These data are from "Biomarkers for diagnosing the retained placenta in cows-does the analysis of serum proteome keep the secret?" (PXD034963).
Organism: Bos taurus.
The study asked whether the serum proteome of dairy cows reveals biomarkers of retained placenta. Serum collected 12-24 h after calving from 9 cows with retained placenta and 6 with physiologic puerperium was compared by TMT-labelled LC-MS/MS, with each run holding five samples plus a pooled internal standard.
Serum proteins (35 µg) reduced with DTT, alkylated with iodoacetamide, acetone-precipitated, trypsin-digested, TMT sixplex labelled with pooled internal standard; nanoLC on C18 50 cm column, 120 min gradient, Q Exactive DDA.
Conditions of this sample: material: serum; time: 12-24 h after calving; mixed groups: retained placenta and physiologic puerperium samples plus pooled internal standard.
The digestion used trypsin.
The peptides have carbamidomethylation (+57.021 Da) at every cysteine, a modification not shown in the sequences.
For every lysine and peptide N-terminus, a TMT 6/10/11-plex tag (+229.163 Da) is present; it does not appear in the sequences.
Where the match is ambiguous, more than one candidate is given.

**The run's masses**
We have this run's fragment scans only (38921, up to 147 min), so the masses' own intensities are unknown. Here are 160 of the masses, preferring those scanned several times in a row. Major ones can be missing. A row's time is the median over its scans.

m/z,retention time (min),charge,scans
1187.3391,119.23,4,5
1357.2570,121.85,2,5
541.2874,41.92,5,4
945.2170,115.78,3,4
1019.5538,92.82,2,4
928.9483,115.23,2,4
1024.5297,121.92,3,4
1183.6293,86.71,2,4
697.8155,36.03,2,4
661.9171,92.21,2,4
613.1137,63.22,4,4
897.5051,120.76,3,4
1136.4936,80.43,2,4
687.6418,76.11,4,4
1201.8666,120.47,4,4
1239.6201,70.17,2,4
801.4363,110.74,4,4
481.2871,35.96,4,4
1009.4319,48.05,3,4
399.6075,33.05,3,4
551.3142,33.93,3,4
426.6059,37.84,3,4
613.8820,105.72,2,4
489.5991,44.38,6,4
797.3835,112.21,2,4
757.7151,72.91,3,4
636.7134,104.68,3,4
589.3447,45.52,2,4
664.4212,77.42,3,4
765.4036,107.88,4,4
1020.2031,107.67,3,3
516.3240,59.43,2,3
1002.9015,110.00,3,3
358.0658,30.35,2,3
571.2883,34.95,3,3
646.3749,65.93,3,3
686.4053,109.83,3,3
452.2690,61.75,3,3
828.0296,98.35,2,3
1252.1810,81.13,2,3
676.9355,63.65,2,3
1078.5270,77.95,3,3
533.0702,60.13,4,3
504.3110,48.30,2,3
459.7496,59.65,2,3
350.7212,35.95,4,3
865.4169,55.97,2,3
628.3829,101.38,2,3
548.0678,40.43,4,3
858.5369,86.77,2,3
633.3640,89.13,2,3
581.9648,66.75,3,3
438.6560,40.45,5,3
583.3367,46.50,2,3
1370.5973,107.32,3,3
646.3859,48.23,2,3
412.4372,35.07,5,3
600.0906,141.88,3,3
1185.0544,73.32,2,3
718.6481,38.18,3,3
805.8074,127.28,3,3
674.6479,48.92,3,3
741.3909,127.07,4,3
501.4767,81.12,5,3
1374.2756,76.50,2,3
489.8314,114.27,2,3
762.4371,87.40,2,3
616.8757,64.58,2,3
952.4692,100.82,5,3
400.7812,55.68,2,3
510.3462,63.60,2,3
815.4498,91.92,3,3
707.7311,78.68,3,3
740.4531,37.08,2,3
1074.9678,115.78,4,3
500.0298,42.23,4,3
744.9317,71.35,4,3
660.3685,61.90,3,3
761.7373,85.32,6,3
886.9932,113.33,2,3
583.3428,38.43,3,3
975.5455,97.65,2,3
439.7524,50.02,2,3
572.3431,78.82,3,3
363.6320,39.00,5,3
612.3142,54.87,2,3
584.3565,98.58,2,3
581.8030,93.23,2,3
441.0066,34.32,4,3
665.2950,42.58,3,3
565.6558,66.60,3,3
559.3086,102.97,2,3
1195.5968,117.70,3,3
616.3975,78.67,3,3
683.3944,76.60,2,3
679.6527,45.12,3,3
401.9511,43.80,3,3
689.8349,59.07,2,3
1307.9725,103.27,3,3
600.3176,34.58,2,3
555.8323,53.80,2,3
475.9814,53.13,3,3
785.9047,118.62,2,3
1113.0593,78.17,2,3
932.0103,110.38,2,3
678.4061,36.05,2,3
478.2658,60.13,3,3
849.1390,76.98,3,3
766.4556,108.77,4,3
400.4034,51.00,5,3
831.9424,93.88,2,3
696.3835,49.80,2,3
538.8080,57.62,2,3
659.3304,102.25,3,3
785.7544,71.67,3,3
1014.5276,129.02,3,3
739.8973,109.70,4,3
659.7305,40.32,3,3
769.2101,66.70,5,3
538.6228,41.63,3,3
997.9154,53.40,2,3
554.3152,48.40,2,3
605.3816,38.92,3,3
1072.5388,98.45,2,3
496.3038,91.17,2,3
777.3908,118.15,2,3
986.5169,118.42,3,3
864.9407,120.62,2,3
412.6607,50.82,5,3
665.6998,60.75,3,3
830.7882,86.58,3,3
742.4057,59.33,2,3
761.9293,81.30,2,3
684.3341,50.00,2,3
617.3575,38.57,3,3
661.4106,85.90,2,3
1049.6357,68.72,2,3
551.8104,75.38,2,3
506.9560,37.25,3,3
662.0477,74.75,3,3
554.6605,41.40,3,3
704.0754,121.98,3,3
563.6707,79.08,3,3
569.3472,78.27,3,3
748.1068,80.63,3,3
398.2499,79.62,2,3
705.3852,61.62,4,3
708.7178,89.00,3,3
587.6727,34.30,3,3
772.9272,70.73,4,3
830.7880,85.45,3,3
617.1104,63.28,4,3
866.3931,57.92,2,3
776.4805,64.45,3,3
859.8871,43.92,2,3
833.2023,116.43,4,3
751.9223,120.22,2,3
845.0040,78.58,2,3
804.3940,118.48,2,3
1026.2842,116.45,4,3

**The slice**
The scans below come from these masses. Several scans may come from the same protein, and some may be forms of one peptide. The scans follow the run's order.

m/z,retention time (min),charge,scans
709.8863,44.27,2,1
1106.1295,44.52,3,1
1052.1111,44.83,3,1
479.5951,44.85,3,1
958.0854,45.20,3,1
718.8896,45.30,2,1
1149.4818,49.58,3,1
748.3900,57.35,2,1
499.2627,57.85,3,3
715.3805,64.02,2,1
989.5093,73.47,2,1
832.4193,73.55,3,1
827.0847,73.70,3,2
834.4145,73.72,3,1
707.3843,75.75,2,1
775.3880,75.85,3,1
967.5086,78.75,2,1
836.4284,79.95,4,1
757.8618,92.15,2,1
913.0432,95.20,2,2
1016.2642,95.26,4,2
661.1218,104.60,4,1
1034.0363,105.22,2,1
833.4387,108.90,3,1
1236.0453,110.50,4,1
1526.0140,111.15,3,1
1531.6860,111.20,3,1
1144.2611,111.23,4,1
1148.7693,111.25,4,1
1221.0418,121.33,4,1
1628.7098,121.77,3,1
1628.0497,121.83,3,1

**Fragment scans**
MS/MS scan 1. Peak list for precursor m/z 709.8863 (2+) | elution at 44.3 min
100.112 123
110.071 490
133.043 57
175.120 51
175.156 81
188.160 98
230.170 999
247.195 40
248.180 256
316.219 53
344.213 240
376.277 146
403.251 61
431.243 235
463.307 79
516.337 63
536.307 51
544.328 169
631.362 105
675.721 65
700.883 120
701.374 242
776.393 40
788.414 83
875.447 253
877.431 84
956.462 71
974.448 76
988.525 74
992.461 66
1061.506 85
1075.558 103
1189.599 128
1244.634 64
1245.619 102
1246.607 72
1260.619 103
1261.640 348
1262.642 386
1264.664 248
Peptide call: NSLSGD(-18.01)GNSK (prob. 85%); else anything else (prob. 15%)
Source protein: Ig mu chain C region (A0A3Q1M032)
Fragment ions: 230.170 -> whole tag, 875.447 -> y(7), 701.374 -> precursor-17^2, 344.213 -> b(1), 431.243 -> b(2), 544.328 -> b(3), 376.277 -> y(1), 700.883 -> precursor-18^2, 631.362 -> b(4), 1075.558 -> y(9), 788.414 -> y(6), 463.307 -> y(2), 988.525 -> y(8), 956.462 -> b(8), 516.337 -> a(3), 403.251 -> a(2), 316.219 -> a(1)

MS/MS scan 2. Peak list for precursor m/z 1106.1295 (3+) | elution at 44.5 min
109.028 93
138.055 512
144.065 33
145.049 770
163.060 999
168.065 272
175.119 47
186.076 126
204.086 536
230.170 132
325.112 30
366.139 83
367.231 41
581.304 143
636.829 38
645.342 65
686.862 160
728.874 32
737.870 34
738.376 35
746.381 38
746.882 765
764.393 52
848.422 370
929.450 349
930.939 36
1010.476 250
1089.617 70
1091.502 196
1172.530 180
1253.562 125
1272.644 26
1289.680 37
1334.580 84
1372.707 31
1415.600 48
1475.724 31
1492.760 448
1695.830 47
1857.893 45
Peptide call: HLN(+2026.69)DTFSAR (prob. 90%)
Source protein: Ig mu chain C region (A0A3Q1M032)
Fragment ions: 746.882 -> Y1^2, 204.086 -> HexNAc, 138.055 -> HexNAc fragment, 1492.760 -> Y1, 848.422 -> Y2^2, 929.450 -> Y3^2, 168.065 -> HexNAc-2H2O, 1010.476 -> Y4^2, 1091.502 -> Y5^2, 581.304 -> y(5), 230.170 -> whole tag, 186.076 -> HexNAc-H2O, 366.139 -> HexHexNAc, 645.342 -> Y0^2, 175.119 -> y(1), 1695.830 -> Y2, 1857.893 -> Y3, 367.231 -> b(1), 1289.680 -> Y0, 144.065 -> HexNAc fragment

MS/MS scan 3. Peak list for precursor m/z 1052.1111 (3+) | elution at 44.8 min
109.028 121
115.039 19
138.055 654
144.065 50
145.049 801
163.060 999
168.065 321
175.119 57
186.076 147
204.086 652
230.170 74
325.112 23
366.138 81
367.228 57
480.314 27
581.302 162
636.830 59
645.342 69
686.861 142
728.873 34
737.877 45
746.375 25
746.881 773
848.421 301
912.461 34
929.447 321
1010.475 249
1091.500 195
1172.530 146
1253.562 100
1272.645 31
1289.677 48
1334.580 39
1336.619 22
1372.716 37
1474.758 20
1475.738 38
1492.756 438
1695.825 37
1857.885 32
Peptide call: HLN(+1864.63)DTFSAR (prob. 90%)
Source protein: Ig mu chain C region (A0A3Q1M032)
Fragment ions: 746.881 -> Y1^2, 138.055 -> HexNAc fragment, 204.086 -> HexNAc, 1492.756 -> Y1, 168.065 -> HexNAc-2H2O, 929.447 -> Y3^2, 848.421 -> Y2^2, 1010.475 -> Y4^2, 1091.500 -> Y5^2, 581.302 -> y(5), 186.076 -> HexNAc-H2O, 366.138 -> HexHexNAc, 230.170 -> whole tag, 645.342 -> Y0^2, 175.119 -> y(1), 367.228 -> b(1), 144.065 -> HexNAc fragment, 1289.677 -> Y0, 1695.825 -> Y2, 1857.885 -> Y3, 480.314 -> b(2)

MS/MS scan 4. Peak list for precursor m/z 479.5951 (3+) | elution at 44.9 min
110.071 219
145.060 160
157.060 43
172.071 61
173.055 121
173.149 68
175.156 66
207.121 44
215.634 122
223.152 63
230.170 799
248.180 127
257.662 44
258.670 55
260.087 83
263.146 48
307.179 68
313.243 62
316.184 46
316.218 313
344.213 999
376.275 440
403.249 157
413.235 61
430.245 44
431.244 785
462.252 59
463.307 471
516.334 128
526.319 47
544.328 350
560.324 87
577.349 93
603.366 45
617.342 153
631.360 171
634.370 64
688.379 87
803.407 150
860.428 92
Relative to scan 1, this peptide measures about 18.01 Da heavier. The peaks in common include that scan's b(1), b(2), b(3), b(4), y(1) and y(2).
Peptide call: NSLSGDGNSK (prob. 99%)
Source protein: Ig mu chain C region (A0A3Q1M032)
Fragment ions: 344.213 -> b(1), 230.170 -> whole tag, 431.244 -> b(2), 463.307 -> y(2), 376.275 -> y(1), 544.328 -> b(3), 316.218 -> a(1), 631.360 -> b(4), 145.060 -> internal-SG, 403.249 -> a(2), 617.342 -> y(4)-17, 803.407 -> b(6), 516.334 -> a(3), 173.055 -> internal-GD, 577.349 -> y(3), 860.428 -> b(7), 560.324 -> y(3)-17, 688.379 -> b(5), 260.087 -> internal-SGD, 634.370 -> y(4), 223.152 -> y(2)-18^2, 413.235 -> b(2)-18, 172.071 -> internal-GN, 526.319 -> b(3)-18, 603.366 -> a(4)

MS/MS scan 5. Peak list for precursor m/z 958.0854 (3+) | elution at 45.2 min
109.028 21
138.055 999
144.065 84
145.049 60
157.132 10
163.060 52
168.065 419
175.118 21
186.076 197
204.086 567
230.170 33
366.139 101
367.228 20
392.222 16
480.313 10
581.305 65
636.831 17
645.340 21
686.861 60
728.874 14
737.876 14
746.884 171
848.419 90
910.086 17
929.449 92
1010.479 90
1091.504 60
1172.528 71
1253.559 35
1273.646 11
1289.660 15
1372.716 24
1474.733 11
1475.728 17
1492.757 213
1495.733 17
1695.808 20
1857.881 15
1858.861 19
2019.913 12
Peptide call: HLN(+1581.56)DTFSAR at M+1 (prob. 90%)
Source protein: Ig mu chain C region (A0A3Q1M032)
Fragment ions: 138.055 -> HexNAc fragment, 204.086 -> HexNAc, 168.065 -> HexNAc-2H2O, 1492.757 -> Y1, 186.076 -> HexNAc-H2O, 746.884 -> Y1^2, 366.139 -> HexHexNAc, 929.449 -> Y3^2, 1010.479 -> Y4^2, 848.419 -> Y2^2, 144.065 -> HexNAc fragment, 581.305 -> y(5), 1091.504 -> Y5^2, 230.170 -> whole tag, 645.340 -> Y0^2, 175.118 -> y(1), 367.228 -> b(1), 1695.808 -> Y2, 1857.881 -> Y3, 1289.660 -> Y0, 2019.913 -> Y4, 480.313 -> b(2)

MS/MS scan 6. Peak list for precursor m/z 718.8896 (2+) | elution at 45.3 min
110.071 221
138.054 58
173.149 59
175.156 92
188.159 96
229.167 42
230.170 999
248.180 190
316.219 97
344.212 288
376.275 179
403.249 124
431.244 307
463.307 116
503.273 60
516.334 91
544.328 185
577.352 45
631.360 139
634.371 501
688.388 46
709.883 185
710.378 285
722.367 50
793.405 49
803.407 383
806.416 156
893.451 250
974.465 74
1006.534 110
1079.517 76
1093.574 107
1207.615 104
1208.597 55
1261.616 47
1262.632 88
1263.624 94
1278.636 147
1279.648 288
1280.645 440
The same neutral mass as scan 4, at another charge and at about the same time. Recurring here: that scan's b(2), b(3), b(4), b(6), y(1), y(2), y(3) and y(4).
Peptide call: NSLSGDGNSK (prob. 99%)
Source protein: Ig mu chain C region (A0A3Q1M032)
Fragment ions: 230.170 -> whole tag, 634.371 -> y(4), 803.407 -> b(6), 431.244 -> b(2), 344.212 -> b(1), 710.378 -> precursor-17^2, 893.451 -> y(7), 709.883 -> precursor-18^2, 544.328 -> b(3), 376.275 -> y(1), 806.416 -> y(6), 631.360 -> b(4), 403.249 -> a(2), 463.307 -> y(2), 1006.534 -> y(8), 1093.574 -> y(9), 316.219 -> a(1), 516.334 -> a(3), 974.465 -> b(8), 577.352 -> y(3)

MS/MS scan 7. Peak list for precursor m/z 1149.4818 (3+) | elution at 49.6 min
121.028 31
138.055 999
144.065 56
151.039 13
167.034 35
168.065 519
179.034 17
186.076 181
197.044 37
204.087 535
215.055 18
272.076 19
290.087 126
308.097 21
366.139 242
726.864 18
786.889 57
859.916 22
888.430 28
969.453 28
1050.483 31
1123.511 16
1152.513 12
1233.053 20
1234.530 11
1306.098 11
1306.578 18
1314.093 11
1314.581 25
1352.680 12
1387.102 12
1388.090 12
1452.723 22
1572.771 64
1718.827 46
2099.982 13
Peptide call: no reliable match

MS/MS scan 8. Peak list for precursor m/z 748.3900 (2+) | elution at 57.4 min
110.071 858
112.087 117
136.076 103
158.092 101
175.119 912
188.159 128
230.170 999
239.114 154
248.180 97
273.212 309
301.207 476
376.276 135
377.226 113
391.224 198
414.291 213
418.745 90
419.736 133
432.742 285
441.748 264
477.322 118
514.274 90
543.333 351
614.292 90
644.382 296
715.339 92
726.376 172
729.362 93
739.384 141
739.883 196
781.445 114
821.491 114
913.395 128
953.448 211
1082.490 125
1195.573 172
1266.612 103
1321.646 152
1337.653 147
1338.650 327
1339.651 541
Peptide call: ALETHTYFER (prob. 99%)
Source protein: Ig mu chain C region (A0A3Q1M032)
Fragment ions: 230.170 -> whole tag, 175.119 -> y(1), 110.071 -> imm(H), 301.207 -> b(1), 543.333 -> b(3), 273.212 -> a(1), 644.382 -> b(4), 432.742 -> b(6)-18^2, 441.748 -> b(6)^2, 414.291 -> b(2), 953.448 -> y(7), 391.224 -> b(5)^2, 739.883 -> precursor-17^2, 1195.573 -> y(9), 239.114 -> internal-TH, 739.384 -> precursor-18^2, 1082.490 -> y(8), 112.087 -> imm(R-17), 781.445 -> b(5), 136.076 -> imm(Y), 158.092 -> y(1)-17, 715.339 -> y(5), 614.292 -> y(4), 514.274 -> b(7)-18^2

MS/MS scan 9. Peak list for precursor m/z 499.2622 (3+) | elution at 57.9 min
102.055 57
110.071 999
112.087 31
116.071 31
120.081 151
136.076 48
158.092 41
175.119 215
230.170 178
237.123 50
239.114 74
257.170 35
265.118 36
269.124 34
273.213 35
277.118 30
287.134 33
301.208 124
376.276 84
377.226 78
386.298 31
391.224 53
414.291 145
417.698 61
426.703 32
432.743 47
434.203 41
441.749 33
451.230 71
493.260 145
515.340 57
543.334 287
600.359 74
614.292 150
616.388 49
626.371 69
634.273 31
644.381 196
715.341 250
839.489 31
The same neutral mass as scan 8, in a different charge state. Recurring here: scan 8's b(2), b(3), b(4), b(5)^2, b(6)^2, y(1), y(4) and y(5).
Peptide call: ALETHTYFER (prob. 99%)
Source protein: Ig mu chain C region (A0A3Q1M032)
Fragment ions: 110.071 -> imm(H), 543.334 -> b(3), 715.341 -> y(5), 175.119 -> y(1), 644.381 -> b(4), 230.170 -> whole tag, 120.081 -> imm(F), 614.292 -> y(4), 414.291 -> b(2), 493.260 -> precursor-18^3, 301.208 -> b(1), 239.114 -> internal-TH, 451.230 -> y(3), 626.371 -> b(4)-18, 417.698 -> y(6)-18^2, 102.055 -> imm(E), 515.340 -> a(3), 391.224 -> b(5)^2, 237.123 -> internal-TY-28, 616.388 -> a(4), 136.076 -> imm(Y), 432.743 -> b(6)-18^2, 158.092 -> y(1)-17, 434.203 -> y(3)-17, 265.118 -> internal-TY, 273.213 -> a(1), 441.749 -> b(6)^2, 287.134 -> y(2)-17, 426.703 -> y(6)^2, 112.087 -> imm(R-17), 386.298 -> a(2), 277.118 -> internal-FE

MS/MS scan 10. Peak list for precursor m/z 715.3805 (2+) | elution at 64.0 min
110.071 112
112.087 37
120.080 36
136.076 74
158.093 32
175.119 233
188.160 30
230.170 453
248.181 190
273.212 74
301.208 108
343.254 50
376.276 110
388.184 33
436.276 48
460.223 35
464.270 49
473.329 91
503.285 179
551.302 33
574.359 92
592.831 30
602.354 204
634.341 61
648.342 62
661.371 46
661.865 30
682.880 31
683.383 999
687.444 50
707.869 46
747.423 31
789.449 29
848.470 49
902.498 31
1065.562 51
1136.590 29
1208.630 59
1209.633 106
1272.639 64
Peptide call: AYSM(+15.99)LTITER (prob. 90%)
Source protein: Ig mu chain C region (A0A3Q1M032)
Fragment ions: 683.383 -> precursor-64^2, 230.170 -> whole tag, 175.119 -> y(1), 301.208 -> b(1), 136.076 -> imm(Y), 273.212 -> a(1), 634.341 -> b(4)-64, 1065.562 -> y(9)-64, 848.470 -> b(6)-64, 464.270 -> b(2), 436.276 -> a(2), 112.087 -> imm(R-17), 388.184 -> y(3)-17, 551.302 -> b(3), 158.093 -> y(1)-17, 902.498 -> y(8)-64, 747.423 -> b(5)-64

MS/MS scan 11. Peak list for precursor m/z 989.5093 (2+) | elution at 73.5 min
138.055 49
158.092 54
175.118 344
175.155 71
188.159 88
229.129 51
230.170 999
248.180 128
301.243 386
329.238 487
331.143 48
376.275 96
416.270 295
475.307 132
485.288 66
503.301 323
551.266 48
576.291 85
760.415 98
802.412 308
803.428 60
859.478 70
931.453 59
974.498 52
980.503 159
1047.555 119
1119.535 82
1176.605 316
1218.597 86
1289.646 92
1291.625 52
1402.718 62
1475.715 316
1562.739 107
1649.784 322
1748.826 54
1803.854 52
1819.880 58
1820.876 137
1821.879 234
Peptide call: VSSPSDESTVALGCLAR (prob. 99%)
Source protein: Ig mu chain C region (A0A3Q1M032)
Fragment ions: 230.170 -> whole tag, 329.238 -> b(1), 301.243 -> a(1), 175.118 -> y(1), 503.301 -> b(3), 1649.784 -> y(16), 1176.605 -> y(11), 1475.715 -> y(14), 802.412 -> b(6), 416.270 -> b(2), 980.503 -> precursor-18^2, 475.307 -> a(3), 1047.555 -> y(10), 1562.739 -> y(15), 760.415 -> y(7), 1289.646 -> b(11), 1218.597 -> b(10), 576.291 -> y(5), 1119.535 -> b(9), 859.478 -> y(8), 485.288 -> b(3)-18, 1402.718 -> b(12), 931.453 -> b(7), 158.092 -> y(1)-17, 1291.625 -> y(12), 229.129 -> y(2)-17, 331.143 -> internal-LGC

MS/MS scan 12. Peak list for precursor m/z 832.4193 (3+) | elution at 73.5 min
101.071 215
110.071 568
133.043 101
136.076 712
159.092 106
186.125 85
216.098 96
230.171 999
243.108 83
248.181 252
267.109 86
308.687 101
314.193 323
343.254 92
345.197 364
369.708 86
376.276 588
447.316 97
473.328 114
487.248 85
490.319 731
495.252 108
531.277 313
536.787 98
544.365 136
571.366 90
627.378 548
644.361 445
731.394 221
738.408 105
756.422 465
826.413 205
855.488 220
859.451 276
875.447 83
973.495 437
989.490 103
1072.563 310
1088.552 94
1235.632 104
Peptide call: unidentified

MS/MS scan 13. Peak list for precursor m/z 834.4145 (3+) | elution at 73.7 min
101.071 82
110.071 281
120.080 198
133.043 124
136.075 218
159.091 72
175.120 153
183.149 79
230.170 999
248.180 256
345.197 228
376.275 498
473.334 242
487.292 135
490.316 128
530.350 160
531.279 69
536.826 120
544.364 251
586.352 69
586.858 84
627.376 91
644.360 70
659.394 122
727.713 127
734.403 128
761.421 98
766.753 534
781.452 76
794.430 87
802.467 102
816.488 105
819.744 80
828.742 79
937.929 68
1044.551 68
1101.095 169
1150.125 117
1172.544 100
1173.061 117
Peptide call: DWLSQNVYTCQVEHNK + a sodium ion in place of a proton (+21.982 Da) (site open) (prob. 40%); else anything else (prob. 60%)
Source protein: Ig mu chain C region (A0A3Q1M032), if the peptide is right
Fragment ions: 230.170 -> whole tag, 376.275 -> y(1), 110.071 -> imm(H), 345.197 -> b(1), 136.075 -> imm(Y), 490.316 -> y(2), 133.043 -> imm(C(cam)), 627.376 -> y(3), 101.071 -> imm(Q), 828.742 -> precursor-17^3, 159.091 -> imm(W), 644.360 -> b(3), 531.279 -> b(2)

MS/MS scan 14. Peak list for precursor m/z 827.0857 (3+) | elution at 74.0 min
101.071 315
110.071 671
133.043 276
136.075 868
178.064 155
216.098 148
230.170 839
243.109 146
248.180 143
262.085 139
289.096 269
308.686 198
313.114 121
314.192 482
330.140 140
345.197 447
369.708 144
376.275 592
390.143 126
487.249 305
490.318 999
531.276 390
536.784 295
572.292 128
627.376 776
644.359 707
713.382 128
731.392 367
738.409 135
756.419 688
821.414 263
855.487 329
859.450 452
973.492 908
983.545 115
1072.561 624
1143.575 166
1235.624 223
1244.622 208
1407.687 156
Peptide call: DWLSQNVYTCQVEHNK (prob. 99%)
Source protein: Ig mu chain C region (A0A3Q1M032)
Fragment ions: 490.318 -> y(2), 973.492 -> b(6), 136.075 -> imm(Y), 230.170 -> whole tag, 627.376 -> y(3), 644.359 -> b(3), 756.419 -> y(4), 110.071 -> imm(H), 1072.561 -> b(7), 376.275 -> y(1), 314.192 -> y(3)^2, 859.450 -> b(5), 345.197 -> b(1), 531.276 -> b(2), 731.392 -> b(4), 855.487 -> y(5), 101.071 -> imm(Q), 133.043 -> imm(C(cam)), 289.096 -> internal-CQ, 821.414 -> precursor-17^3, 1235.624 -> b(8), 1244.622 -> y(8), 1143.575 -> y(7), 1407.687 -> y(9), 216.098 -> internal-SQ, 243.109 -> internal-QN, 369.708 -> y(4)-18^2, 330.140 -> internal-SQN, 262.085 -> internal-TC, 738.409 -> y(4)-18, 713.382 -> b(4)-18, 572.292 -> y(7)^2, 390.143 -> internal-TCQ, 983.545 -> y(6)

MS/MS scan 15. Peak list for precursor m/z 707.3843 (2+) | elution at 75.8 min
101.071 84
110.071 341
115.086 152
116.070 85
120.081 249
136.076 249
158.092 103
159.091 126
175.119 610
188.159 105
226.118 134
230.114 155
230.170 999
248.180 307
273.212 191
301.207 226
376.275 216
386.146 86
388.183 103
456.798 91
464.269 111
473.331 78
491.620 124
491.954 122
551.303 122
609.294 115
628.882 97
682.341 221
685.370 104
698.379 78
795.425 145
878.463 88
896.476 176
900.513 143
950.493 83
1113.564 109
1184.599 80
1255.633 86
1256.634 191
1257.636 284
Compared with scan 10, the neutral mass is about 15.99 Da lighter. Shared peaks include scan 10's b(1), b(2), b(3) and y(1).
Peptide call: AYSMLTITER (prob. 99%)
Source protein: Ig mu chain C region (A0A3Q1M032)
Fragment ions: 230.170 -> whole tag, 175.119 -> y(1), 136.076 -> imm(Y), 301.207 -> b(1), 682.341 -> b(4), 273.212 -> a(1), 896.476 -> b(6), 795.425 -> b(5), 551.303 -> b(3), 464.269 -> b(2), 1113.564 -> y(9), 158.092 -> y(1)-17, 388.183 -> y(3)-17, 878.463 -> b(6)-18, 950.493 -> y(8), 698.379 -> precursor-18^2

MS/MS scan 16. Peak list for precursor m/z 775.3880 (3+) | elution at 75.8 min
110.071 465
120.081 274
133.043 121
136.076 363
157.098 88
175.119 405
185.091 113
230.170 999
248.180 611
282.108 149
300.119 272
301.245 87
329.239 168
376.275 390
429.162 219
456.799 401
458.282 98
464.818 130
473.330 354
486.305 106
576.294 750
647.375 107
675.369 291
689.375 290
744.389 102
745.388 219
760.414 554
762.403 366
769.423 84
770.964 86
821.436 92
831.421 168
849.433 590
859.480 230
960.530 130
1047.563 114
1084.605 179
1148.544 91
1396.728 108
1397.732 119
Against scan 11, the neutral mass is about 346.14 Da heavier. Recurring here: scan 11's b(1), y(1), y(7), y(8) and y(10). Moved by the same mass: scan 11's b(2) to 762.403 (b(5) here), b(3) to 849.433 (b(6) here), b(6) to 1148.544 (b(9) here).
Peptide call: VSCVSSPSDESTVALGCLAR (prob. 99%)
Source protein: Ig mu chain C region (A0A3Q1M032)
Fragment ions: 230.170 -> whole tag, 849.433 -> b(6), 760.414 -> y(7), 175.119 -> y(1), 762.403 -> b(5), 675.369 -> b(4), 689.375 -> y(6), 300.119 -> internal-PSD, 859.480 -> y(8), 429.162 -> internal-PSDE, 831.421 -> b(6)-18, 329.239 -> b(1), 282.108 -> internal-PSD-18, 960.530 -> y(9), 133.043 -> imm(C(cam)), 1047.563 -> y(10), 185.091 -> internal-SP, 647.375 -> a(4), 744.389 -> b(5)-18, 821.436 -> a(6), 1148.544 -> b(9), 157.098 -> internal-SP-28, 301.245 -> a(1)

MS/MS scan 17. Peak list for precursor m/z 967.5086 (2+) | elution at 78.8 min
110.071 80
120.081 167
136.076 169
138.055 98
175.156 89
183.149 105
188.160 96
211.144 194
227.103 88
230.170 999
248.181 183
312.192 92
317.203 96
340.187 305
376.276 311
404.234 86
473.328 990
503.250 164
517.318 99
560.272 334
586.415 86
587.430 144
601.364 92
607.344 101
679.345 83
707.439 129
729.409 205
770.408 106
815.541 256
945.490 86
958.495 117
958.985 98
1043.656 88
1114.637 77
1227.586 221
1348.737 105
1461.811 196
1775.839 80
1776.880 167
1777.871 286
Peptide call: SSLICQATDFSPK, carrying a sodium ion in place of a proton (+21.982 Da) at an undetermined site (prob. 90%)
Source protein: Ig mu chain C region (A0A3Q1M032)
Fragment ions: 230.170 -> whole tag, 473.328 -> y(2), 376.276 -> y(1), 1227.586 -> b(9), 120.081 -> imm(F), 958.495 -> precursor-18^2, 517.318 -> b(3), 317.203 -> b(1), 945.490 -> y(6), 404.234 -> b(2)

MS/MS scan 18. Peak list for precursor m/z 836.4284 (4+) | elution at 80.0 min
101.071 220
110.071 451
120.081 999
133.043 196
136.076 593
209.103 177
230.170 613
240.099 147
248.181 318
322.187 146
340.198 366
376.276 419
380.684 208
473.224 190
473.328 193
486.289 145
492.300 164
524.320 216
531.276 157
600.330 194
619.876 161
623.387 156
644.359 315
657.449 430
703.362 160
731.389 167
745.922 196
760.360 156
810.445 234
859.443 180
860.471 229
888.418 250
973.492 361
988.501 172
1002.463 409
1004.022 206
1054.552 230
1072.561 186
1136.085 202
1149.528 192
Compared with scan 14, the neutral mass is about 863.45 Da heavier. The peaks in common include that scan's b(2), b(3), b(4), b(5), b(6), b(7) and y(1). Moved by the same mass, divided by the ion's charge: that scan's y(3)^2 to 745.922 (y(8)^2 here), y(7)^2 to 1004.022 (y(12)^2 here).
Peptide call: DWLSQNVYTCQVEHN(+0.98)KETFQK (prob. 90%)
Source protein: Ig mu chain C region (A0A3Q1M032)
Fragment ions: 120.081 -> imm(F), 230.170 -> whole tag, 136.076 -> imm(Y), 110.071 -> imm(H), 376.276 -> y(1), 973.492 -> b(6), 644.359 -> b(3), 810.445 -> y(9)^2, 1054.552 -> y(13)^2, 101.071 -> imm(Q), 1004.022 -> y(12)^2, 1136.085 -> y(14)^2, 133.043 -> imm(C(cam)), 745.922 -> y(8)^2, 1072.561 -> b(7), 859.443 -> b(5), 731.389 -> b(4), 619.876 -> y(6)^2, 703.362 -> y(13)^3, 531.276 -> b(2)

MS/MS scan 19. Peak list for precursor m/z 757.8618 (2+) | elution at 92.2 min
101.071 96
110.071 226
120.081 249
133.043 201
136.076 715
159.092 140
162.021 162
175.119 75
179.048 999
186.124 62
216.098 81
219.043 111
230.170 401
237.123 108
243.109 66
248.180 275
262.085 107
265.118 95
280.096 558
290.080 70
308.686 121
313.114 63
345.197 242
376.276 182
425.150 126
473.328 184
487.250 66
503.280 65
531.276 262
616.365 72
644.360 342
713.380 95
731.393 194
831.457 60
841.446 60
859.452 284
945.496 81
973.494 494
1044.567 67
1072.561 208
Against scan 14, the neutral mass is about 964.53 Da lighter. The peaks in common include scan 14's b(1), b(2), b(3), b(4), b(5), b(6) and b(7). Shifted by that mass: scan 14's y(7) to 179.048 (y(1) here), y(8) to 280.096 (y(2) here).
Peptide call: DWLSQNVYTC (prob. 99%)
Source protein: Ig mu chain C region (A0A3Q1M032)
Fragment ions: 179.048 -> y(1), 136.076 -> imm(Y), 280.096 -> y(2), 973.494 -> b(6), 230.170 -> whole tag, 644.360 -> b(3), 859.452 -> b(5), 531.276 -> b(2), 345.197 -> b(1), 1072.561 -> b(7), 133.043 -> imm(C(cam)), 731.393 -> b(4), 159.092 -> imm(W), 425.150 -> y(3)-18, 237.123 -> internal-YT-28, 262.085 -> y(2)-18, 101.071 -> imm(Q), 713.380 -> b(4)-18, 265.118 -> internal-YT, 216.098 -> internal-SQ, 945.496 -> a(6), 616.365 -> a(3), 1044.567 -> a(7), 243.109 -> internal-QN, 503.280 -> a(2), 841.446 -> b(5)-18, 831.457 -> a(5)

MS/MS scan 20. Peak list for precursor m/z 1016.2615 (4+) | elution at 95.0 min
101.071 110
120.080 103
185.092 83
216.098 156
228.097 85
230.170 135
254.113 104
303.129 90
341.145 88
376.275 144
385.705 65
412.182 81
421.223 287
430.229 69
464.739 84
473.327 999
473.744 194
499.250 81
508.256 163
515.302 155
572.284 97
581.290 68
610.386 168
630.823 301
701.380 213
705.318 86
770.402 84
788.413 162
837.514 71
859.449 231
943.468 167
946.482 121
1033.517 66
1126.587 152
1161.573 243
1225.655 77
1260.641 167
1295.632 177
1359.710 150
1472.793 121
Peptide call: DGLWSASSQVVLPSSSAFQGPDDYLVCEVQHPK (prob. 99%)
Source protein: Ig mu chain C region (A0A3Q1M032)
Fragment ions: 473.327 -> y(2), 1161.573 -> b(9), 859.449 -> b(6), 701.380 -> b(4), 1295.632 -> y(21)^2, 610.386 -> y(3), 943.468 -> y(14)^2, 1260.641 -> b(10), 788.413 -> b(5), 216.098 -> internal-SQ, 515.302 -> b(3), 1126.587 -> y(7), 1359.710 -> b(11), 376.275 -> y(1), 230.170 -> whole tag, 946.482 -> b(7), 1472.793 -> b(12), 101.071 -> imm(Q), 120.080 -> imm(F), 303.129 -> internal-SSQ, 770.402 -> b(5)-18, 185.092 -> internal-PS, 1225.655 -> y(8), 837.514 -> y(5), 1033.517 -> b(8)

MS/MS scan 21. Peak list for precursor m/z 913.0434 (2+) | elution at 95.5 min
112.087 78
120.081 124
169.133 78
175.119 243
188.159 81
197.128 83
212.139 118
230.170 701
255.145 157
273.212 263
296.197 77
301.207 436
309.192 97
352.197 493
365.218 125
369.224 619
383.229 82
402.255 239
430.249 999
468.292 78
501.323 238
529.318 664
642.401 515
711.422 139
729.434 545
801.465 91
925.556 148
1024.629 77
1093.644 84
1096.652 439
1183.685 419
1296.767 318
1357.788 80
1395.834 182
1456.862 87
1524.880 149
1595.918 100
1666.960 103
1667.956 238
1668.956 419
Peptide call: AEVLSPVVSVFVPPR (prob. 99%)
Source protein: Ig mu chain C region (A0A3Q1M032)
Fragment ions: 430.249 -> b(2), 230.170 -> whole tag, 529.318 -> b(3), 369.224 -> y(3), 729.434 -> b(5), 642.401 -> b(4), 352.197 -> y(3)-17, 1096.652 -> y(10), 301.207 -> b(1), 1183.685 -> y(11), 1296.767 -> y(12), 273.212 -> a(1), 175.119 -> y(1), 402.255 -> a(2), 501.323 -> a(3), 1395.834 -> y(13), 255.145 -> y(2)-17, 1524.880 -> y(14), 925.556 -> b(7), 711.422 -> b(5)-18, 120.081 -> imm(F), 801.465 -> y(7), 1456.862 -> b(12), 1093.644 -> b(9)-18, 197.128 -> internal-PV, 383.229 -> internal-SPVV, 1357.788 -> b(11), 112.087 -> imm(R-17), 468.292 -> y(4), 169.133 -> internal-PV-28, 1024.629 -> b(8), 296.197 -> internal-PVV

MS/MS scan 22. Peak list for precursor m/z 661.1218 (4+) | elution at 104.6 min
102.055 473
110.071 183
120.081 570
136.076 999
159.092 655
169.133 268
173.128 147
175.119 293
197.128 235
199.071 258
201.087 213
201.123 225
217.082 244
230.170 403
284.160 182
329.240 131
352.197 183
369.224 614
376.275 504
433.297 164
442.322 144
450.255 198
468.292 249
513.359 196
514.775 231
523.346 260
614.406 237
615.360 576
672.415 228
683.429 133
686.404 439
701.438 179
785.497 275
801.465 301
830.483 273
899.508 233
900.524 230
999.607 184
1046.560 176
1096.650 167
Compared with scan 21, this peptide measures about 816.39 Da heavier. The peaks in common include that scan's y(1), y(3), y(4), y(7) and y(10).
Peptide call: VIATSESEAEVLSPVVSVFVPPR (prob. 99%)
Source protein: Ig mu chain C region (A0A3Q1M032)
Fragment ions: 369.224 -> y(3), 615.360 -> y(5), 120.081 -> imm(F), 102.055 -> imm(E), 230.170 -> whole tag, 801.465 -> y(7), 175.119 -> y(1), 830.483 -> b(6), 169.133 -> internal-PV-28, 199.071 -> internal-SE-18, 468.292 -> y(4), 217.082 -> internal-SE, 614.406 -> b(4), 197.128 -> internal-PV, 899.508 -> b(7)-18, 900.524 -> y(8), 201.123 -> internal-LS, 201.087 -> internal-EA, 513.359 -> b(3), 352.197 -> y(3)-17, 284.160 -> internal-SPV, 701.438 -> b(5), 1046.560 -> b(8), 1096.650 -> y(10), 173.128 -> internal-LS-28, 442.322 -> b(2), 683.429 -> b(5)-18, 329.240 -> b(1)

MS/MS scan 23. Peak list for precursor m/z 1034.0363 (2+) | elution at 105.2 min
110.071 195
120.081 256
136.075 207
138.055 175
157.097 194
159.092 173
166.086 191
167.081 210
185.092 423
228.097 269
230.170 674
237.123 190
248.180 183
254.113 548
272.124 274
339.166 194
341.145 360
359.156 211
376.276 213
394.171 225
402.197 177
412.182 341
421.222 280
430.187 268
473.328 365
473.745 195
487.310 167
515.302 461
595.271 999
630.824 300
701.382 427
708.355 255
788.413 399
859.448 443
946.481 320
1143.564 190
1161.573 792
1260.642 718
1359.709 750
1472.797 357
Relative to scan 20, this peptide measures about 1994.96 Da lighter. Recurring here: scan 20's b(4), b(5), b(6), b(7), b(9), b(10), b(11) and b(12).
Peptide call: DGLWSASSQVVLPSSSAF (prob. 99%)
Source protein: Ig mu chain C region (A0A3Q1M032)
Fragment ions: 595.271 -> y(6), 1161.573 -> b(9), 1359.709 -> b(11), 1260.642 -> b(10), 230.170 -> whole tag, 254.113 -> internal-PSS-18, 515.302 -> b(3), 859.448 -> b(6), 701.382 -> b(4), 185.092 -> internal-PS, 788.413 -> b(5), 1472.797 -> b(12), 946.481 -> b(7), 272.124 -> internal-PSS, 120.081 -> imm(F), 708.355 -> y(7), 359.156 -> internal-PSSS, 167.081 -> internal-PS-18, 157.097 -> internal-PS-28, 166.086 -> y(1), 1143.564 -> b(9)-18, 237.123 -> y(2), 402.197 -> internal-SSQV, 159.092 -> imm(W), 487.310 -> a(3)

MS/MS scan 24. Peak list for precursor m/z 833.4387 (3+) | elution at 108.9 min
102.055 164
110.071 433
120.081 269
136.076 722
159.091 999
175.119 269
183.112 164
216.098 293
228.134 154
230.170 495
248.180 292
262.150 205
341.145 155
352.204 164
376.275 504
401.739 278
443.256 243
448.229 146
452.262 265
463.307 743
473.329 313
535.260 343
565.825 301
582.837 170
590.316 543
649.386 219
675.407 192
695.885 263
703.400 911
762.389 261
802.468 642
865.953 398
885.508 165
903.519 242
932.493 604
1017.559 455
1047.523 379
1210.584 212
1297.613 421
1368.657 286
Peptide call: LSCLVTNLASYDGLNISWSR (prob. 99%)
Source protein: Ig mu chain C region (A0A3Q1M032)
Fragment ions: 159.091 -> imm(W), 703.400 -> b(4), 136.076 -> imm(Y), 802.468 -> b(5), 932.493 -> y(8), 590.316 -> b(3), 230.170 -> whole tag, 1017.559 -> b(7), 1297.613 -> y(11), 1047.523 -> y(9), 535.260 -> y(4), 216.098 -> internal-TN, 1368.657 -> y(12), 175.119 -> y(1), 762.389 -> y(6), 903.519 -> b(6), 1210.584 -> y(10), 262.150 -> y(2), 675.407 -> a(4), 885.508 -> b(6)-18, 228.134 -> internal-NL, 448.229 -> y(3)

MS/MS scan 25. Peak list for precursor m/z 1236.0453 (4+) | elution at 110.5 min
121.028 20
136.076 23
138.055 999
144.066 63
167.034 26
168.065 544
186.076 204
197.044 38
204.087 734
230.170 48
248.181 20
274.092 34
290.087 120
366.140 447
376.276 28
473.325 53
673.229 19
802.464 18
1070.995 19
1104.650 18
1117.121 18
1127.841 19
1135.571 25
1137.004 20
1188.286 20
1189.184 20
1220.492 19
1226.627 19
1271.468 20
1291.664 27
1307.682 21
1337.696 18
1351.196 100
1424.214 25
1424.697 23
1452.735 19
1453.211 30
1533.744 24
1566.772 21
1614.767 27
Peptide call: unassigned

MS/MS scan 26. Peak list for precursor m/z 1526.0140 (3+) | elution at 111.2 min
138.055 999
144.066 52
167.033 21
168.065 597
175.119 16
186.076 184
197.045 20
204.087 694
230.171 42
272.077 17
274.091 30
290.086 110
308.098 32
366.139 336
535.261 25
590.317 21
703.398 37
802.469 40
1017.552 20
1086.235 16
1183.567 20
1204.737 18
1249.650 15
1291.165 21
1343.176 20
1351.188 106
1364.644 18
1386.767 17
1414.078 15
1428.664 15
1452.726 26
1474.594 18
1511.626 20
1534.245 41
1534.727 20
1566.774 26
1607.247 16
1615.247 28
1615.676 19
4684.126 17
Peptide call: LSCLVTNLASYDGLNISWSR carrying about 2077 Da of N-glycan of unsettled composition, taking the precursor as the M+1 isotope peak (prob. 90%)
Source protein: Ig mu chain C region (A0A3Q1M032)
Fragment ions: 138.055 -> HexNAc fragment, 204.087 -> HexNAc, 168.065 -> HexNAc-2H2O, 366.139 -> HexHexNAc, 186.076 -> HexNAc-H2O, 1351.188 -> Y1^2, 144.066 -> HexNAc fragment, 230.171 -> whole tag, 802.469 -> b(5), 703.398 -> b(4), 1452.726 -> Y2^2, 535.261 -> y(4), 590.317 -> b(3), 1017.552 -> b(7), 175.119 -> y(1), 1249.650 -> Y0^2

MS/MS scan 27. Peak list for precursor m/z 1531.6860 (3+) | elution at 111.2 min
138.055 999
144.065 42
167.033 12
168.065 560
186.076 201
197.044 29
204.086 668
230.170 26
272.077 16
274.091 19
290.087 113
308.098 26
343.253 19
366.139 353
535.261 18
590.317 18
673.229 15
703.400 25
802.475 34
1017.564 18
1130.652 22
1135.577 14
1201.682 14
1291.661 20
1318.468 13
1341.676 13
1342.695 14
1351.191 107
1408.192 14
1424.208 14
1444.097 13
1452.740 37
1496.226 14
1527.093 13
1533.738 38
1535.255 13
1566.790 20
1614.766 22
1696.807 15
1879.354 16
Peptide call: LSCLVTNLASYDGLNISWSR carrying about 2093 Da of N-glycan of unsettled composition, taking the precursor as the M+2 isotope peak (prob. 90%)
Source protein: Ig mu chain C region (A0A3Q1M032)
Fragment ions: 138.055 -> HexNAc fragment, 204.086 -> HexNAc, 168.065 -> HexNAc-2H2O, 366.139 -> HexHexNAc, 186.076 -> HexNAc-H2O, 1351.191 -> Y1^2, 144.065 -> HexNAc fragment, 1533.738 -> Y3^2, 1452.740 -> Y2^2, 802.475 -> b(5), 230.170 -> whole tag, 703.400 -> b(4), 1130.652 -> b(8), 1614.766 -> Y4^2, 1566.790 -> b(12), 343.253 -> b(1), 1017.564 -> b(7), 535.261 -> y(4), 590.317 -> b(3), 1696.807 -> y(15), 1424.208 -> Y1+Fuc^2, 1201.682 -> b(9)

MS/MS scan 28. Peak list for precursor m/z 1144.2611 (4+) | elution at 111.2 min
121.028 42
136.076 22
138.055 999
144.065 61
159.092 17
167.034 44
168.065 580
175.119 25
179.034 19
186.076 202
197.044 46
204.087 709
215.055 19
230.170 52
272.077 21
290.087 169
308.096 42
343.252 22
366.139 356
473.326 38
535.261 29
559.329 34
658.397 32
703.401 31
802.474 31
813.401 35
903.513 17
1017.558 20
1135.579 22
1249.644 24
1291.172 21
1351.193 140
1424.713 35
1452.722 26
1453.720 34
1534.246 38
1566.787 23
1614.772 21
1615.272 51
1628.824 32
Peptide call: LSCLVTNLASYDGLN(+2075.73)ISWSR (prob. 90%)
Source protein: Ig mu chain C region (A0A3Q1M032)
Fragment ions: 138.055 -> HexNAc fragment, 204.087 -> HexNAc, 168.065 -> HexNAc-2H2O, 366.139 -> HexHexNAc, 186.076 -> HexNAc-H2O, 290.087 -> NeuGc-H2O, 1351.193 -> Y1^2, 144.065 -> HexNAc fragment, 230.170 -> whole tag, 1615.272 -> Y4^2 isotope, 308.096 -> NeuGc, 703.401 -> b(4), 802.474 -> b(5), 535.261 -> y(4), 1452.722 -> Y2^2, 175.119 -> y(1), 1249.644 -> Y0^2, 1566.787 -> b(12), 343.252 -> b(1), 136.076 -> imm(Y), 1614.772 -> Y4^2, 1017.558 -> b(7), 903.513 -> b(6), 159.092 -> imm(W)

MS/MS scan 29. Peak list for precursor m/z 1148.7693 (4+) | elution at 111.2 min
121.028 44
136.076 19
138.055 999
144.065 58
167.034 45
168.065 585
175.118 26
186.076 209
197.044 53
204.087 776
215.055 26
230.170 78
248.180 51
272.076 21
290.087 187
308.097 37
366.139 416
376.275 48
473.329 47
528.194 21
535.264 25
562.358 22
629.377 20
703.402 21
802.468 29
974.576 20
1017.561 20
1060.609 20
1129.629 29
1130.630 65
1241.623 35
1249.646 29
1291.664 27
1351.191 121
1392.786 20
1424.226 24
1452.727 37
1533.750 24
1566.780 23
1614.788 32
Peptide call: LSCLVTNLASYDGLNISWSR with an N-glycan of about 2093 Da, composition not settled, taking the precursor as the M+1 isotope peak (prob. 90%)
Source protein: Ig mu chain C region (A0A3Q1M032)
Fragment ions: 138.055 -> HexNAc fragment, 204.087 -> HexNAc, 168.065 -> HexNAc-2H2O, 366.139 -> HexHexNAc, 186.076 -> HexNAc-H2O, 1351.191 -> Y1^2, 230.170 -> whole tag, 1130.630 -> b(8), 144.065 -> HexNAc fragment, 1452.727 -> Y2^2, 1614.788 -> Y4^2, 802.468 -> b(5), 1249.646 -> Y0^2, 175.118 -> y(1), 535.264 -> y(4), 1533.750 -> Y3^2, 1424.226 -> Y1+Fuc^2, 1566.780 -> b(12), 703.402 -> b(4), 528.194 -> Hex2HexNAc, 1017.561 -> b(7), 136.076 -> imm(Y)

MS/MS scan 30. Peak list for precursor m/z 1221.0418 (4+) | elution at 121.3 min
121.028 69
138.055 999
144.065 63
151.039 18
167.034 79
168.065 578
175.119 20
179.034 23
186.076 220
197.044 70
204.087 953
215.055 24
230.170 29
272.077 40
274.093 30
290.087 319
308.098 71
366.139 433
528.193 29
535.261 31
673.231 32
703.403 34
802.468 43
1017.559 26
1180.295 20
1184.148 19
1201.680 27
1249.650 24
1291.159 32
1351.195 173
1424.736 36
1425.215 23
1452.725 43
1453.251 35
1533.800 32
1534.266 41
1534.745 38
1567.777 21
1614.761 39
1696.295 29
Peptide call: LSCLVTNLASYDGLN(+2382.82)ISWSR (prob. 90%)
Source protein: Ig mu chain C region (A0A3Q1M032)
Fragment ions: 138.055 -> HexNAc fragment, 204.087 -> HexNAc, 168.065 -> HexNAc-2H2O, 366.139 -> HexHexNAc, 290.087 -> NeuGc-H2O, 186.076 -> HexNAc-H2O, 1351.195 -> Y1^2, 308.098 -> NeuGc, 144.065 -> HexNAc fragment, 1452.725 -> Y2^2, 802.468 -> b(5), 703.403 -> b(4), 535.261 -> y(4), 528.193 -> Hex2HexNAc, 230.170 -> whole tag, 1201.680 -> b(9), 1017.559 -> b(7), 1249.650 -> Y0^2, 175.119 -> y(1)

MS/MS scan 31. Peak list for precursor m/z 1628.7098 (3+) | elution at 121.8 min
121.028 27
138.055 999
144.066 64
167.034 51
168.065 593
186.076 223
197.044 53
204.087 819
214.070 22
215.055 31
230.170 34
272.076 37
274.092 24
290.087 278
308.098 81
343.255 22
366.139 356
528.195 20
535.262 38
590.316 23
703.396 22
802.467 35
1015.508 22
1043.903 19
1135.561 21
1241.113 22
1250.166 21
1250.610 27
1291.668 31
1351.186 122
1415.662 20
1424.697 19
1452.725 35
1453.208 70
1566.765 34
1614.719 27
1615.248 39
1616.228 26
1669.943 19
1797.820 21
Peptide call: LSCLVTNLASYDGLNISWSR plus an N-glycan near 2385 Da; its composition is open, taking the precursor as the M+1 isotope peak (prob. 90%)
Source protein: Ig mu chain C region (A0A3Q1M032)
Fragment ions: 138.055 -> HexNAc fragment, 204.087 -> HexNAc, 168.065 -> HexNAc-2H2O, 366.139 -> HexHexNAc, 186.076 -> HexNAc-H2O, 1351.186 -> Y1^2, 144.066 -> HexNAc fragment, 535.262 -> y(4), 802.467 -> b(5), 1452.725 -> Y2^2, 230.170 -> whole tag, 590.316 -> b(3), 343.255 -> b(1), 703.396 -> b(4), 528.195 -> Hex2HexNAc

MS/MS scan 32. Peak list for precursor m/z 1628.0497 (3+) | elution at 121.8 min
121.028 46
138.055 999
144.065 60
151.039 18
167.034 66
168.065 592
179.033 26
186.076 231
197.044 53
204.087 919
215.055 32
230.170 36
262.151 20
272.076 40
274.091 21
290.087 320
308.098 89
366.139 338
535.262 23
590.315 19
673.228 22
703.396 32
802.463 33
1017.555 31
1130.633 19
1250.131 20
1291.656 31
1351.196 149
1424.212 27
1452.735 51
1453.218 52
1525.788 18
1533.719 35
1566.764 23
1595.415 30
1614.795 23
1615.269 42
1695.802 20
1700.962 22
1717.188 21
Peptide call: LSCLVTNLASYDGLN(+2382.82)ISWSR at M+1 (prob. 90%)
Source protein: Ig mu chain C region (A0A3Q1M032)
Fragment ions: 138.055 -> HexNAc fragment, 204.087 -> HexNAc, 168.065 -> HexNAc-2H2O, 366.139 -> HexHexNAc, 290.087 -> NeuGc-H2O, 186.076 -> HexNAc-H2O, 1351.196 -> Y1^2, 308.098 -> NeuGc, 144.065 -> HexNAc fragment, 1452.735 -> Y2^2, 230.170 -> whole tag, 802.463 -> b(5), 703.396 -> b(4), 1017.555 -> b(7), 1424.212 -> Y1+Fuc^2, 1614.795 -> Y4^2, 535.262 -> y(4), 262.151 -> y(2), 1695.802 -> Y5^2, 590.315 -> b(3), 1130.633 -> b(8)

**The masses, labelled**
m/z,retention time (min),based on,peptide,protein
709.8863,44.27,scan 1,NSLSGD(-18.01)GNSK,Ig mu chain C region (A0A3Q1M032)
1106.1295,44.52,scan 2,HLN(+2026.69)DTFSAR,Ig mu chain C region (A0A3Q1M032)
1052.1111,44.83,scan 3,HLN(+1864.63)DTFSAR,Ig mu chain C region (A0A3Q1M032)
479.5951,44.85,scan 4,NSLSGDGNSK,Ig mu chain C region (A0A3Q1M032)
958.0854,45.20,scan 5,HLN(+1581.56)DTFSAR at M+1,Ig mu chain C region (A0A3Q1M032)
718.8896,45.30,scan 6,NSLSGDGNSK,Ig mu chain C region (A0A3Q1M032)
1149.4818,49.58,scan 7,unlabelled,-
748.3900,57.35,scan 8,ALETHTYFER,Ig mu chain C region (A0A3Q1M032)
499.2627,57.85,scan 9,ALETHTYFER,Ig mu chain C region (A0A3Q1M032)
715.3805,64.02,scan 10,AYSM(+15.99)LTITER,Ig mu chain C region (A0A3Q1M032)
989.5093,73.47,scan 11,VSSPSDESTVALGCLAR,Ig mu chain C region (A0A3Q1M032)
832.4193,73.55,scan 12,unlabelled,-
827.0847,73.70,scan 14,DWLSQNVYTCQVEHNK,Ig mu chain C region (A0A3Q1M032)
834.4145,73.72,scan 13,"DWLSQNVYTCQVEHNK and a sodium ion in place of a proton (+21.982 Da), position not fixed by the fragments (only a guess)","Ig mu chain C region (A0A3Q1M032), if the peptide is right"
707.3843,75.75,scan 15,AYSMLTITER,Ig mu chain C region (A0A3Q1M032)
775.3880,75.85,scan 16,VSCVSSPSDESTVALGCLAR,Ig mu chain C region (A0A3Q1M032)
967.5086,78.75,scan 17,SSLICQATDFSPK with a sodium ion in place of a proton (+21.982 Da); the site is not settled,Ig mu chain C region (A0A3Q1M032)
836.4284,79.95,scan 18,DWLSQNVYTCQVEHN(+0.98)KETFQK,Ig mu chain C region (A0A3Q1M032)
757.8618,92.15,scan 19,DWLSQNVYTC,Ig mu chain C region (A0A3Q1M032)
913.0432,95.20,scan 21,AEVLSPVVSVFVPPR,Ig mu chain C region (A0A3Q1M032)
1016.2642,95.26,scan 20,DGLWSASSQVVLPSSSAFQGPDDYLVCEVQHPK,Ig mu chain C region (A0A3Q1M032)
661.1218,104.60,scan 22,VIATSESEAEVLSPVVSVFVPPR,Ig mu chain C region (A0A3Q1M032)
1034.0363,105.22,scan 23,DGLWSASSQVVLPSSSAF,Ig mu chain C region (A0A3Q1M032)
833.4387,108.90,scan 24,LSCLVTNLASYDGLNISWSR,Ig mu chain C region (A0A3Q1M032)
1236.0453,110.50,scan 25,unlabelled,-
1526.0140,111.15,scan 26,"LSCLVTNLASYDGLNISWSR with an N-glycan of about 2077 Da, composition not settled, taking the precursor as the M+1 isotope peak",Ig mu chain C region (A0A3Q1M032)
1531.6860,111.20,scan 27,"LSCLVTNLASYDGLNISWSR plus an N-glycan near 2093 Da; its composition is open, taking the precursor as the M+2 isotope peak",Ig mu chain C region (A0A3Q1M032)
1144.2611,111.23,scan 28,LSCLVTNLASYDGLN(+2075.73)ISWSR,Ig mu chain C region (A0A3Q1M032)
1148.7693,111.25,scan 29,"LSCLVTNLASYDGLNISWSR with an N-glycan of about 2093 Da, composition not settled, taking the precursor as the M+1 isotope peak",Ig mu chain C region (A0A3Q1M032)
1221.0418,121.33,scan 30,LSCLVTNLASYDGLN(+2382.82)ISWSR,Ig mu chain C region (A0A3Q1M032)
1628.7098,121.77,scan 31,"LSCLVTNLASYDGLNISWSR, glycosylated (about 2385 Da of glycan, composition uncertain), taking the precursor as the M+1 isotope peak",Ig mu chain C region (A0A3Q1M032)
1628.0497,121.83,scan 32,LSCLVTNLASYDGLN(+2382.82)ISWSR at M+1,Ig mu chain C region (A0A3Q1M032)

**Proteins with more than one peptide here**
- Scans 1, 2, 3, 4, 5, 6, 8, 9, 10, 11, 14, 15, 16, 17, 18, 19, 20, 21, 22, 23, 24, 26, 27, 28, 29, 30, 31 and 32: 15 peptides of Ig mu chain C region (A0A3Q1M032). These scans cover residues 57-76, 108-140, 150-195, 229-259, 293-312 and 317-335 of its 503 residues. Scan 13 may belong here too.